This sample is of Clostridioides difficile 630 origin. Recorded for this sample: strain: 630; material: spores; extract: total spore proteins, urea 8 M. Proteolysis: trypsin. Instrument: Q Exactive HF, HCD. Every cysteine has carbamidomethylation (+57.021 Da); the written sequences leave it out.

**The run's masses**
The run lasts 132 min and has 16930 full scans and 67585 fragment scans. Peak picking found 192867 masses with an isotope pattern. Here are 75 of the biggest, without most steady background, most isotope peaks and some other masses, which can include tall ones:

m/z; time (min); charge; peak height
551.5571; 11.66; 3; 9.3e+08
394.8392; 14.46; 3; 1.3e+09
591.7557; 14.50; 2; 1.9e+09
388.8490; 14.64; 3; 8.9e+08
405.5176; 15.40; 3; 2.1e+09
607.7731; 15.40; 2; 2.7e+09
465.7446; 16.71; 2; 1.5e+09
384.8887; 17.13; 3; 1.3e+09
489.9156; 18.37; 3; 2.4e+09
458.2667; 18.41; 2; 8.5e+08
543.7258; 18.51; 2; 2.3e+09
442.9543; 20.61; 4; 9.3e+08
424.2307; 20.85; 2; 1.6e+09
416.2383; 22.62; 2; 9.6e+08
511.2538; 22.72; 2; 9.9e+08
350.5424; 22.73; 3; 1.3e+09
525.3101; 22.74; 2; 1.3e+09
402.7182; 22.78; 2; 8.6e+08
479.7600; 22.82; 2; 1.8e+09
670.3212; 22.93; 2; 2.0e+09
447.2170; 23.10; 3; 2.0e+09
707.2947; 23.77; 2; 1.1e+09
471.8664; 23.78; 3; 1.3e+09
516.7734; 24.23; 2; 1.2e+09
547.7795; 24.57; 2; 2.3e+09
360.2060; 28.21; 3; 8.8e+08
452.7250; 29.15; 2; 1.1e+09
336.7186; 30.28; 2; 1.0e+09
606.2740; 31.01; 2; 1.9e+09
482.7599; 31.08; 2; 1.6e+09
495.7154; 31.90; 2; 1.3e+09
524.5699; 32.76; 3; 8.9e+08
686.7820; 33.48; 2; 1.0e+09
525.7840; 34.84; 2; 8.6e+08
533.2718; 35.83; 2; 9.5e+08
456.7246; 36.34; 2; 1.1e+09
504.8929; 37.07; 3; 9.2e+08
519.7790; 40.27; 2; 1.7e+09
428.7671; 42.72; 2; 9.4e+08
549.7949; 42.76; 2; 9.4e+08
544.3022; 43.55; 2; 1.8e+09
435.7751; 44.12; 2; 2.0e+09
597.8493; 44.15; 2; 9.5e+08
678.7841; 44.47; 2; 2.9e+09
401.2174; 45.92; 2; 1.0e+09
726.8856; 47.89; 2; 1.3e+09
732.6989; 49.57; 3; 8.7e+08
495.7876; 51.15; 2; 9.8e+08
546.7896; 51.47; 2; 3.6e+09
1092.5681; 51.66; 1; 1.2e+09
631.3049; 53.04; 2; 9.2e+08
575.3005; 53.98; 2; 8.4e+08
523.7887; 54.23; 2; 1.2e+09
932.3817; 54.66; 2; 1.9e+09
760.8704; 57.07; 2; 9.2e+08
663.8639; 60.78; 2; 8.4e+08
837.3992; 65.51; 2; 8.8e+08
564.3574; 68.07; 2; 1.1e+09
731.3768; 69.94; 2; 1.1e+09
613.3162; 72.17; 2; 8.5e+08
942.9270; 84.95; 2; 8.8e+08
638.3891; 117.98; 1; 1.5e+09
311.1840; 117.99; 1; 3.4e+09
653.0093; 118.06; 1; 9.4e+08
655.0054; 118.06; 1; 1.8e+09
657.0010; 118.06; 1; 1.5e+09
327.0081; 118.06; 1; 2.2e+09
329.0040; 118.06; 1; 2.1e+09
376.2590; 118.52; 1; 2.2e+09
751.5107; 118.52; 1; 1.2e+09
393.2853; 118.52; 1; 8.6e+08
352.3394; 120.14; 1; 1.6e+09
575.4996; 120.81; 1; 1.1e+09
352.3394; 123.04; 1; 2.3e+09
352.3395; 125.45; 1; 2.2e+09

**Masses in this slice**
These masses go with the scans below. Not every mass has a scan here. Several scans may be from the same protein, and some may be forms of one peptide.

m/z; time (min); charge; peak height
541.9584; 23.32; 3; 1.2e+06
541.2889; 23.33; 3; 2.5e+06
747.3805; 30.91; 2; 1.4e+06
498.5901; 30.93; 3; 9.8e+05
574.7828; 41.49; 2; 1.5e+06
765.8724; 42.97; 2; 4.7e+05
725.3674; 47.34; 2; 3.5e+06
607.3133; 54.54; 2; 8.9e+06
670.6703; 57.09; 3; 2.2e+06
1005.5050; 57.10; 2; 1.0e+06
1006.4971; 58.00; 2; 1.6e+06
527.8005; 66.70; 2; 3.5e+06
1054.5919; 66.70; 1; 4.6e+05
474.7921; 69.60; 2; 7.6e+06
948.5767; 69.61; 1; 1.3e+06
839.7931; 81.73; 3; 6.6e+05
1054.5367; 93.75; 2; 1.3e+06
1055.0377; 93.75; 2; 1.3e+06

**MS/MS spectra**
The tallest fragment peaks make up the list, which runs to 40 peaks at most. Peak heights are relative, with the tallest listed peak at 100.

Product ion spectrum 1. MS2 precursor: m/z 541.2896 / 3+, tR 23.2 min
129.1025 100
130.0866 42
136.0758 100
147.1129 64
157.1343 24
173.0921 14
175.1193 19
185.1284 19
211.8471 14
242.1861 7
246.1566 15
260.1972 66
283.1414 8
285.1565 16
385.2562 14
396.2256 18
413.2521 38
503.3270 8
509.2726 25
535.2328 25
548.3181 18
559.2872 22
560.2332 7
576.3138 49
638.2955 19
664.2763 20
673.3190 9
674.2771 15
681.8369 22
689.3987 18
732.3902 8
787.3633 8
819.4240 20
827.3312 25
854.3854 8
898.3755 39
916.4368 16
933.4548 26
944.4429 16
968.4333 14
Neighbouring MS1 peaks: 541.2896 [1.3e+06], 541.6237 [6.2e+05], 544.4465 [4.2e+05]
What it could be:
1. KGNIYINSNDKDIK: very high, 99%
Identified fragments: y1 at 147.1129 | y2 at 260.1972 | y6 at 732.3902 | y7 at 819.4240 | b4 at 413.2521 | b5 at 576.3138 | b6 at 689.3987 | b12++ at 681.8369 | y1-H2O at 129.1025 | y1-NH3 at 130.0866 | y2-H2O at 242.1861 | y8-NH3 at 916.4368 | b3-NH3 at 283.1414 | b4-NH3 at 396.2256 | b5-NH3 at 559.2872 | b12-NH3++ at 673.3190 | a4 at 385.2562 | a5 at 548.3181 | GNI internal at 285.1565 | imm. Y at 136.0758

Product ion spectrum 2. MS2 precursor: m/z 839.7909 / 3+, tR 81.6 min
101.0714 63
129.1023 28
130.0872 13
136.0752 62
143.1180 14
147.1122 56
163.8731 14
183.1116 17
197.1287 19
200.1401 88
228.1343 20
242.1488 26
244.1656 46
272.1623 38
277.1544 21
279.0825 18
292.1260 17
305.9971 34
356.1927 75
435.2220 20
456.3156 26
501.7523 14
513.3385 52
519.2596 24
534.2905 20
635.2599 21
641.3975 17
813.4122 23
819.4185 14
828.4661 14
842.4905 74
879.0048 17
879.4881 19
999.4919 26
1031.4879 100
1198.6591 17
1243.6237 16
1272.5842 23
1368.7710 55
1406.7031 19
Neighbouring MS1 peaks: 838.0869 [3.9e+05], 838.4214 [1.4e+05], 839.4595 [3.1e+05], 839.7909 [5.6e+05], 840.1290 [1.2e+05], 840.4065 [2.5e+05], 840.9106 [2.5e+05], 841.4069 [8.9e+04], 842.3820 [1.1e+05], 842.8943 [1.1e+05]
What it could be:
1. NLQYIQTTSVGIDQLPKEEVLK as its M+1 isotope: high, 90%
Identified fragments: y1 at 147.1122 | y7 at 842.4905 | y10 at 1198.6591 | y12 at 1368.7710 | y15++ at 828.4661 | y16++ at 879.0048 | b2 at 228.1343 | b3 at 356.1927 | b4 at 519.2596 | y1-H2O at 129.1023 | y1-NH3 at 130.0872 | a2 at 200.1401 | LQ internal at 242.1488 | YI internal at 277.1544 | imm. Q at 101.0714 | imm. Y at 136.0752

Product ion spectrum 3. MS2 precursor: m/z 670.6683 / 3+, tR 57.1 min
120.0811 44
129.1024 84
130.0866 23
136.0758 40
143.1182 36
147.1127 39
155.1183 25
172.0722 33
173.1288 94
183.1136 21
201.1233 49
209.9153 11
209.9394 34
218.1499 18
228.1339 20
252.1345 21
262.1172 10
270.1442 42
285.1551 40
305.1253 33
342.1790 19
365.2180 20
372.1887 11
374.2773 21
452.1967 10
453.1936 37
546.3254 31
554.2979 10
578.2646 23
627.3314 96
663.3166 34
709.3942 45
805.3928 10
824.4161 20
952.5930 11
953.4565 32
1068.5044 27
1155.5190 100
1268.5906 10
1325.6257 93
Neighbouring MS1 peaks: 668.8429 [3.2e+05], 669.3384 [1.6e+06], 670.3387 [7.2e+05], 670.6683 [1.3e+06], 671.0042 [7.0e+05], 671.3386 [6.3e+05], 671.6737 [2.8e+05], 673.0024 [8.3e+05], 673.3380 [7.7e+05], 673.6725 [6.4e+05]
What it could be:
1. LSSINGIGISDEDYGDKVK: high, 90%
Identified fragments: y1 at 147.1127 | y3 at 374.2773 | y5 at 546.3254 | y6 at 709.3942 | y7 at 824.4161 | y8 at 953.4565 | y10 at 1155.5190 | y10++ at 578.2646 | y11 at 1268.5906 | y12 at 1325.6257 | y12++ at 663.3166 | y15++ at 805.3928 | b2 at 201.1233 | y1-H2O at 129.1024 | y1-NH3 at 130.0866 | b2-H2O at 183.1136 | b3-H2O at 270.1442 | b6-H2O at 554.2979 | a2 at 173.1288 | NG internal at 172.0722 | IN internal at 228.1339 | ING internal at 285.1551 | NGIG internal at 342.1790 | SING internal at 372.1887 | imm. Y at 136.0758

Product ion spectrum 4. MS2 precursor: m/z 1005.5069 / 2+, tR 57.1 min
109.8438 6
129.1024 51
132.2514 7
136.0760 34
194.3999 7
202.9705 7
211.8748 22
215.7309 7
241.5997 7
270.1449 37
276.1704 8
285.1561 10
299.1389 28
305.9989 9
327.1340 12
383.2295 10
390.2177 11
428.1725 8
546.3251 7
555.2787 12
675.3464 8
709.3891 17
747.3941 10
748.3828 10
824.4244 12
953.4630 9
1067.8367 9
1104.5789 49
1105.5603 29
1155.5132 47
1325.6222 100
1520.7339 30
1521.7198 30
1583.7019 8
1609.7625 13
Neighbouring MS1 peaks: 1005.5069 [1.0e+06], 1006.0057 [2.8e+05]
Same neutral mass as scan 3, in a different charge state and at about the same time. Recurring here: scan 3's y5, y6, y7, y8, y10 and y12.
What it could be:
1. LSSINGIGISDEDYGDKVK: high, 90%
Identified fragments: y5 at 546.3251 | y6 at 709.3891 | y7 at 824.4244 | y8 at 953.4630 | y10 at 1155.5132 | y12 at 1325.6222 | y15 at 1609.7625 | b15 at 1521.7198 | y1-H2O at 129.1024 | b3-H2O at 270.1449 | b4-H2O at 383.2295 | b6-NH3 at 555.2787 | ING internal at 285.1561 | imm. Y at 136.0760

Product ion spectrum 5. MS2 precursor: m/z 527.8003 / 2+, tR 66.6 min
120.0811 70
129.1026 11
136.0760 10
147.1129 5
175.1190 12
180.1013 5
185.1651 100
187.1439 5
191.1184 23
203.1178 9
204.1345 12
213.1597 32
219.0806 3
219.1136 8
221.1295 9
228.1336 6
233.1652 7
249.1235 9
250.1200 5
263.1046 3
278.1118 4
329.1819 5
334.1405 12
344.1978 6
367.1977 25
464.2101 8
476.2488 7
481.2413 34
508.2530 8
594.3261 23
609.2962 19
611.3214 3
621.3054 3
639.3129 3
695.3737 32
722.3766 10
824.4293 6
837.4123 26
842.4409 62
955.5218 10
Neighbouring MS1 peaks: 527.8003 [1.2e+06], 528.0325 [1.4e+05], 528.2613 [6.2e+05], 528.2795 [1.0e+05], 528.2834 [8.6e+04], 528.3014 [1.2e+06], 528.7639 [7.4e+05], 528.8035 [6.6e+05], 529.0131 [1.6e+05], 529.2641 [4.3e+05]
What it could be:
1. VLFTINYGK: very high, 99%
Identified fragments: y1 at 147.1129 | y2 at 204.1345 | y3 at 367.1977 | y4 at 481.2413 | y5 at 594.3261 | y6 at 695.3737 | y7 at 842.4409 | y8 at 955.5218 | b2 at 213.1597 | y1-H2O at 129.1026 | y4-NH3 at 464.2101 | y7-H2O at 824.4293 | a2 at 185.1651 | FT-CO internal at 221.1295 | IN internal at 228.1336 | FT internal at 249.1235 | NY-CO internal at 250.1200 | NY internal at 278.1118 | TIN internal at 329.1819 | FTIN internal at 476.2488 | imm. F at 120.0811 | imm. Y at 136.0760

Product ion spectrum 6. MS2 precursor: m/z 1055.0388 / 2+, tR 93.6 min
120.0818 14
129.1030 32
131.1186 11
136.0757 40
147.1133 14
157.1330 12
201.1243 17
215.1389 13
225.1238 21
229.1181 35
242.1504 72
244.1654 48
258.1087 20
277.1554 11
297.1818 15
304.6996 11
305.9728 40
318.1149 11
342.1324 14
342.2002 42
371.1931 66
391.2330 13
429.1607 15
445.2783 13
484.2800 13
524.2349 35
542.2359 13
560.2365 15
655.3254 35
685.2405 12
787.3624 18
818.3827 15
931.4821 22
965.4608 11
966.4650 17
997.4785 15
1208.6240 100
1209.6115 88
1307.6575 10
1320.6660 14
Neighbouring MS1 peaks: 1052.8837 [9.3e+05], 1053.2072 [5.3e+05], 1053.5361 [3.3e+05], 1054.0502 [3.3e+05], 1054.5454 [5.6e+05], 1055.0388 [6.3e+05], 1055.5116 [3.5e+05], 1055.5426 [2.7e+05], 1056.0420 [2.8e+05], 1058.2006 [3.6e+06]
What it could be:
1. LQEIMDAVPEDSIIYFPK as its M+1 isotope: high, 90%
Identified fragments: y1 at 147.1133 | y2 at 244.1654 | y3 at 391.2330 | y10 at 1208.6240 | b2 at 242.1504 | b3 at 371.1931 | b4 at 484.2800 | y1-H2O at 129.1030 | b2-NH3 at 225.1238 | MDA internal at 318.1149 | PED internal at 342.1324 | PEDS internal at 429.1607 | imm. F at 120.0818 | imm. Y at 136.0757

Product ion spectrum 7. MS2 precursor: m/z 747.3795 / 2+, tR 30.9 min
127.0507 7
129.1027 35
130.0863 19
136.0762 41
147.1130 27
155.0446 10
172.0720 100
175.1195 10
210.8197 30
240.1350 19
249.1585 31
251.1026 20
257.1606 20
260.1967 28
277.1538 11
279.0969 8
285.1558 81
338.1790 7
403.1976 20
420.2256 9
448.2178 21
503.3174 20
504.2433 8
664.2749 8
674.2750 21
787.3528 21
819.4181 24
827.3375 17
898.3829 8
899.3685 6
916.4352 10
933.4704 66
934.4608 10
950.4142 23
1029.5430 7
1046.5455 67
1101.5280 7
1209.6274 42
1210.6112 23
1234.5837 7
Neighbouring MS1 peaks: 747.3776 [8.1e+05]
Compared with scan 1, the neutral mass is about 128.10 Da lighter. The peaks in common include that scan's y1, y2 and y7. Shifted by that mass: that scan's b4 to 285.1558 (b3 here), b5 to 448.2178 (b4 here).
What it could be:
1. GNIYINSNDKDIK: high, 90%
Identified fragments: y1 at 147.1130 | y2 at 260.1967 | y4 at 503.3174 | y7 at 819.4181 | y8 at 933.4704 | y9 at 1046.5455 | y10 at 1209.6274 | b2 at 172.0720 | b3 at 285.1558 | b4 at 448.2178 | b11 at 1234.5837 | y1-H2O at 129.1027 | y1-NH3 at 130.0863 | y8-NH3 at 916.4352 | b2-NH3 at 155.0446 | b10-H2O at 1101.5280 | a3 at 257.1606 | a4 at 420.2256 | IY-CO internal at 249.1585 | IY internal at 277.1538 | imm. Y at 136.0762

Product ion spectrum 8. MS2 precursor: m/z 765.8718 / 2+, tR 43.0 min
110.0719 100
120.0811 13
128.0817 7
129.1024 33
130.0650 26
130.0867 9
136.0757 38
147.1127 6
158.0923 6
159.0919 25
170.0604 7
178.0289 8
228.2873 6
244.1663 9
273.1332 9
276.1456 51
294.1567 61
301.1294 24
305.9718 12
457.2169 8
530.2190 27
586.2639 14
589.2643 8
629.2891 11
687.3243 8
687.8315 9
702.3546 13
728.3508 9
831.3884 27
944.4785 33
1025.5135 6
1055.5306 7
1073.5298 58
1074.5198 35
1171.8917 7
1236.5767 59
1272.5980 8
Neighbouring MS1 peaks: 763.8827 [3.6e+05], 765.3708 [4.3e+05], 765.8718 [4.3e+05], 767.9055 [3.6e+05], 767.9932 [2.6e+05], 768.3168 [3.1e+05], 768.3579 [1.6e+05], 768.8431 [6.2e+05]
What it could be: unknown

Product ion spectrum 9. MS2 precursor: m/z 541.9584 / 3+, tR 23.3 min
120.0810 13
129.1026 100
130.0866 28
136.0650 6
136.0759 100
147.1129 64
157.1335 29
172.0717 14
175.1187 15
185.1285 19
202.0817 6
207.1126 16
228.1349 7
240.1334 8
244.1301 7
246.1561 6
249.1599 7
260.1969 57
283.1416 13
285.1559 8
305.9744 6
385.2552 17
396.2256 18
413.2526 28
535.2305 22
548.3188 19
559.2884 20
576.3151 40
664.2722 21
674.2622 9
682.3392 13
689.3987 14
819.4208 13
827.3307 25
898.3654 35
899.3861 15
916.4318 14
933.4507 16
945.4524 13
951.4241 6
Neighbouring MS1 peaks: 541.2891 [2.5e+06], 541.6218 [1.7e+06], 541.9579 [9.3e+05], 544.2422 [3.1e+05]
What it could be:
1. KGNIYINSNDKDIK as its M+2 isotope: high, 90%
Identified fragments: y1 at 147.1129 | y2 at 260.1969 | y7 at 819.4208 | b4 at 413.2526 | b5 at 576.3151 | b6 at 689.3987 | y1-H2O at 129.1026 | y1-NH3 at 130.0866 | y8-NH3 at 916.4318 | b3-NH3 at 283.1416 | b4-NH3 at 396.2256 | b5-NH3 at 559.2884 | a4 at 385.2552 | a5 at 548.3188 | GN internal at 172.0717 | NS internal at 202.0817 | NI internal at 228.1349 | DK internal at 244.1301 | GNI internal at 285.1559 | imm. Y at 136.0759

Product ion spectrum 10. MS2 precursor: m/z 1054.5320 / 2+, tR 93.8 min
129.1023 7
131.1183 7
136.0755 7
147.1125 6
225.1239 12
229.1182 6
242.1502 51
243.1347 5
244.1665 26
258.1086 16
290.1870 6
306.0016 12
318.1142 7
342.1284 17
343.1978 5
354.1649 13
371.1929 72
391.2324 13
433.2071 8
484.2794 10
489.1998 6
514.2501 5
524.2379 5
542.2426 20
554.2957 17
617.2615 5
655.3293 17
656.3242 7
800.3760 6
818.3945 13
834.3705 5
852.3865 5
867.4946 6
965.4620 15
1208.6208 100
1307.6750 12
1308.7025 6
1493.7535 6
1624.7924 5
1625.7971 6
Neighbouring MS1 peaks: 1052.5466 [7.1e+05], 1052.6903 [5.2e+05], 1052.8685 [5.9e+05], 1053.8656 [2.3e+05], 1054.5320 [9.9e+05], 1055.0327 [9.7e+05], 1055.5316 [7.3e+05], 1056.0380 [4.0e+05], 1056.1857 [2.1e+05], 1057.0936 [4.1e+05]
What it could be:
1. LQEIMDAVPEDSIIYFPK: very high, 99%
Identified fragments: y1 at 147.1125 | y2 at 244.1665 | y3 at 391.2324 | y4 at 554.2957 | y7 at 867.4946 | y10 at 1208.6208 | y11 at 1307.6750 | y13 at 1493.7535 | y14 at 1624.7924 | b2 at 242.1502 | b3 at 371.1929 | b4 at 484.2794 | y1-H2O at 129.1023 | b2-NH3 at 225.1239 | b3-NH3 at 354.1649 | a3 at 343.1978 | EI internal at 243.1347 | QE internal at 258.1086 | MDA internal at 318.1142 | PED internal at 342.1284 | EIMD internal at 489.1998 | PEDSI internal at 542.2426 | PEDSII internal at 655.3293 | imm. Y at 136.0755 | y14 13C at 1625.7971

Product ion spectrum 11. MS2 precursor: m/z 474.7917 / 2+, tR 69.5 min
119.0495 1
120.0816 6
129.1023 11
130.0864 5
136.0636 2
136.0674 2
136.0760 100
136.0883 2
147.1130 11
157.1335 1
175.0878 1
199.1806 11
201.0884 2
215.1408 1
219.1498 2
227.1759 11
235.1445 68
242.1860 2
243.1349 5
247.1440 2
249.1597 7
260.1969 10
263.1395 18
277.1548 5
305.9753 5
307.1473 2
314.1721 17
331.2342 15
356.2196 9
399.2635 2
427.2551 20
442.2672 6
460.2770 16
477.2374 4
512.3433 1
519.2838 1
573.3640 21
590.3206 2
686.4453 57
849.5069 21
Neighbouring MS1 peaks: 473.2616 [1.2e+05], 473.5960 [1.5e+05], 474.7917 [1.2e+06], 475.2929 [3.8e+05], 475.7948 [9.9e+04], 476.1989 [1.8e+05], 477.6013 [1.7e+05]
What it could be:
1. VYLIEALK: very high, 99%
Identified fragments: y1 at 147.1130 | y2 at 260.1969 | y3 at 331.2342 | y4 at 460.2770 | y5 at 573.3640 | y6 at 686.4453 | y7 at 849.5069 | b2 at 263.1395 | y1-H2O at 129.1023 | y1-NH3 at 130.0864 | y2-H2O at 242.1860 | y4-H2O at 442.2672 | a2 at 235.1445 | LI-CO internal at 199.1806 | EA internal at 201.0884 | IE-CO internal at 215.1408 | LI internal at 227.1759 | IE internal at 243.1349 | YL-CO internal at 249.1597 | YL internal at 277.1548 | IEA internal at 314.1721 | LIE internal at 356.2196 | LIEA internal at 427.2551 | YLIE internal at 519.2838 | imm. Y at 136.0760

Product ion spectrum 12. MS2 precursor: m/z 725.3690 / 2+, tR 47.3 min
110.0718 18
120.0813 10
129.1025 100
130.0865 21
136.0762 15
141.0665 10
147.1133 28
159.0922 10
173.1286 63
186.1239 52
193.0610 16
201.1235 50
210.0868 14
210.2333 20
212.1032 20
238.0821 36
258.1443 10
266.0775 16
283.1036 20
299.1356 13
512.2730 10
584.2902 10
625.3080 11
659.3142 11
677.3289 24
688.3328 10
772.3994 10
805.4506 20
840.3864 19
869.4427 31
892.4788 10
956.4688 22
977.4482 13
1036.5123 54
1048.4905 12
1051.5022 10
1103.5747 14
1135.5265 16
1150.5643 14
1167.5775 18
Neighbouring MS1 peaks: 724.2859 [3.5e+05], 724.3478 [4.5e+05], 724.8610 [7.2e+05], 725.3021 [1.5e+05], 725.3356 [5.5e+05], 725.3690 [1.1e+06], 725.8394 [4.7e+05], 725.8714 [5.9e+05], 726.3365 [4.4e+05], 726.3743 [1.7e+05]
What it could be:
1. SILSAHYGGTWEK as its M+1 isotope: high, 90%
Identified fragments: y1 at 147.1133 | y6 at 677.3289 | y7 at 840.3864 | y8 at 977.4482 | y9 at 1048.4905 | y10 at 1135.5265 | b2 at 201.1235 | b7 at 772.3994 | y1-H2O at 129.1025 | y1-NH3 at 130.0865 | y2-H2O at 258.1443 | y6-H2O at 659.3142 | a2 at 173.1286 | imm. H at 110.0718 | imm. Y at 136.0762 | imm. W at 159.0922

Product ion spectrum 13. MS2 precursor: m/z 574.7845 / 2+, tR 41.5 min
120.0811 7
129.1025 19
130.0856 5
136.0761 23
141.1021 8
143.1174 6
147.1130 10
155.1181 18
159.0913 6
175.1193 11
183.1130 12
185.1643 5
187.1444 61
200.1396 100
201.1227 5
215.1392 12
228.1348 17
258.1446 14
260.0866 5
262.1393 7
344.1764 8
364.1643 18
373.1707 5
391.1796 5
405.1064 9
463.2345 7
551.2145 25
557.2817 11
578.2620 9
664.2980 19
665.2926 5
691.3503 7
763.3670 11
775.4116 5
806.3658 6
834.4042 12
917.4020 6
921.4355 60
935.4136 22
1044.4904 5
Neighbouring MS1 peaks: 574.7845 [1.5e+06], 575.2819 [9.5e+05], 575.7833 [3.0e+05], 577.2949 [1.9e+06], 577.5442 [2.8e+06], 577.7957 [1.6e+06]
What it could be:
1. NISAVICEDK: very high, 98%
Identified fragments: y1 at 147.1130 | y2 at 262.1393 | y3 at 391.1796 | y4 at 551.2145 | y5 at 664.2980 | y6 at 763.3670 | y7 at 834.4042 | y8 at 921.4355 | b2 at 228.1348 | y1-H2O at 129.1025 | y1-NH3 at 130.0856 | y3-H2O at 373.1707 | a2 at 200.1396 | IS-H2O internal at 183.1130 | IS internal at 201.1227 | SAV internal at 258.1446 | CED internal at 405.1064

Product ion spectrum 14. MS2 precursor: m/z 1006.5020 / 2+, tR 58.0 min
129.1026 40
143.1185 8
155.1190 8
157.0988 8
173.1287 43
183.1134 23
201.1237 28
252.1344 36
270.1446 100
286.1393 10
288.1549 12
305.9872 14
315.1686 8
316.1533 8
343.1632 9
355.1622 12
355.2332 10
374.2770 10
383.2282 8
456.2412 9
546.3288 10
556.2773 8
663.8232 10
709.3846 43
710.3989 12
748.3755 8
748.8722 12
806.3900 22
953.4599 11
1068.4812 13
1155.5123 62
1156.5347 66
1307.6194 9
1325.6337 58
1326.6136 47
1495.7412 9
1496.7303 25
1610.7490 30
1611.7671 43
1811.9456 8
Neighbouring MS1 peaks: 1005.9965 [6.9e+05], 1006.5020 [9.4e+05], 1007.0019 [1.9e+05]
What it could be:
1. LSSIN(deam)GIGISDEDYGDKVK as its M+1 isotope: high, 90%
Identified fragments: y3 at 374.2770 | y5 at 546.3288 | y6 at 709.3846 | y8 at 953.4599 | y9 at 1068.4812 | y10 at 1155.5123 | y12 at 1325.6337 | y14 at 1495.7412 | y14++ at 748.3755 | y15 at 1610.7490 | b2 at 201.1237 | b3 at 288.1549 | y1-H2O at 129.1026 | y7-H2O at 806.3900 | y12-H2O at 1307.6194 | b2-H2O at 183.1134 | b3-H2O at 270.1446 | b4-H2O at 383.2282 | a2 at 173.1287 | IN(deam)G internal at 286.1393 | SIN(deam) internal at 316.1533 | N(deam)GIG internal at 343.1632 | y14++ 13C at 748.8722

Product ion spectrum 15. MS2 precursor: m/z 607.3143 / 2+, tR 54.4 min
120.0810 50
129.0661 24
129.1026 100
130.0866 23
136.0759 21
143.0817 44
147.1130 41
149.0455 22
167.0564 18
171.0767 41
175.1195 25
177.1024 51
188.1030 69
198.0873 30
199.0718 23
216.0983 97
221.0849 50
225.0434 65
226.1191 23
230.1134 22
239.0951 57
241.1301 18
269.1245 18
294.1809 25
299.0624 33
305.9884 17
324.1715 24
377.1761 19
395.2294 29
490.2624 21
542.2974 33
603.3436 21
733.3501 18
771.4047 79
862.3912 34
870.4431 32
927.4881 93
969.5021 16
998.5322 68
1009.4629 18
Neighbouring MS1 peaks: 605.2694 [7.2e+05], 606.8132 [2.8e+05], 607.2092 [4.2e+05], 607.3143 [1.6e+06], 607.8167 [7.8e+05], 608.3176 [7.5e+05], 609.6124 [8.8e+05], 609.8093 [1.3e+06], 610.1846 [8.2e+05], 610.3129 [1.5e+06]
What it could be:
1. NTAGVTQFTFK: very high, 99%
Identified fragments: y1 at 147.1130 | y2 at 294.1809 | y3 at 395.2294 | y4 at 542.2974 | y6 at 771.4047 | y8 at 927.4881 | y9 at 998.5322 | b2 at 216.0983 | y1-H2O at 129.1026 | y1-NH3 at 130.0866 | b2-H2O at 198.0873 | b2-NH3 at 199.0718 | b3-H2O at 269.1245 | a2 at 188.1030 | AG internal at 129.0661 | TQ internal at 230.1134 | imm. F at 120.0810

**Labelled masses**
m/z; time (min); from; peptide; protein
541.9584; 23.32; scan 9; KGNIYINSNDKDIK as its M+2 isotope; Rhamnogalacturonase A/B/Epimerase-like pectate lyase domain-containing protein (Q184L0)
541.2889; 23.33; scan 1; KGNIYINSNDKDIK; Rhamnogalacturonase A/B/Epimerase-like pectate lyase domain-containing protein (Q184L0)
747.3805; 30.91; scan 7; GNIYINSNDKDIK; Rhamnogalacturonase A/B/Epimerase-like pectate lyase domain-containing protein (Q184L0)
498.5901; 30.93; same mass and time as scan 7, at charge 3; GNIYINSNDKDIK; Rhamnogalacturonase A/B/Epimerase-like pectate lyase domain-containing protein (Q184L0)
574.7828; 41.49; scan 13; NISAVICEDK; Rhamnogalacturonase A/B/Epimerase-like pectate lyase domain-containing protein (Q184L0)
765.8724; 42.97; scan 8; no label; -
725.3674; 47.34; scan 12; SILSAHYGGTWEK as its M+1 isotope; Rhamnogalacturonase A/B/Epimerase-like pectate lyase domain-containing protein (Q184L0)
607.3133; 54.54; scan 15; NTAGVTQFTFK; Rhamnogalacturonase A/B/Epimerase-like pectate lyase domain-containing protein (Q184L0)
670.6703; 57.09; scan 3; LSSINGIGISDEDYGDKVK; Rhamnogalacturonase A/B/Epimerase-like pectate lyase domain-containing protein (Q184L0)
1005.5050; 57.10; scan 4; LSSINGIGISDEDYGDKVK; Rhamnogalacturonase A/B/Epimerase-like pectate lyase domain-containing protein (Q184L0)
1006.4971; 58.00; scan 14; LSSIN(deam)GIGISDEDYGDKVK as its M+1 isotope; Rhamnogalacturonase A/B/Epimerase-like pectate lyase domain-containing protein (Q184L0)
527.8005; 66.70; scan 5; VLFTINYGK; D-isomer specific 2-hydroxyacid dehydrogenase (Q180F5)
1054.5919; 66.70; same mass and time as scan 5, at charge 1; VLFTINYGK; D-isomer specific 2-hydroxyacid dehydrogenase (Q180F5)
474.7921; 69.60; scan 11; VYLIEALK; Rhamnogalacturonase A/B/Epimerase-like pectate lyase domain-containing protein (Q184L0)
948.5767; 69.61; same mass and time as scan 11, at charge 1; VYLIEALK; Rhamnogalacturonase A/B/Epimerase-like pectate lyase domain-containing protein (Q184L0)
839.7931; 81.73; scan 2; NLQYIQTTSVGIDQLPKEEVLK as its M+1 isotope; D-isomer specific 2-hydroxyacid dehydrogenase (Q180F5)
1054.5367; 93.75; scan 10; LQEIMDAVPEDSIIYFPK; Rhamnogalacturonase A/B/Epimerase-like pectate lyase domain-containing protein (Q184L0)
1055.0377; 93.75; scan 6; LQEIMDAVPEDSIIYFPK as its M+1 isotope; Rhamnogalacturonase A/B/Epimerase-like pectate lyase domain-containing protein (Q184L0)

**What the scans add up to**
- Scans 1, 3, 4, 6, 7, 9, 10, 11, 12, 13, 14 and 15: 8 peptides of Rhamnogalacturonase A/B/Epimerase-like pectate lyase domain-containing protein (CD630_30230, Q184L0). These scans cover residues 33-50, 80-90, 150-159, 336-343, 383-401, 404-417 and 435-447 of its 466 residues.
- Scans 2 and 5: 2 peptides of D-isomer specific 2-hydroxyacid dehydrogenase (CD630_33100, Q180F5). These scans cover residues 3-11 and 60-81 of its 312 residues.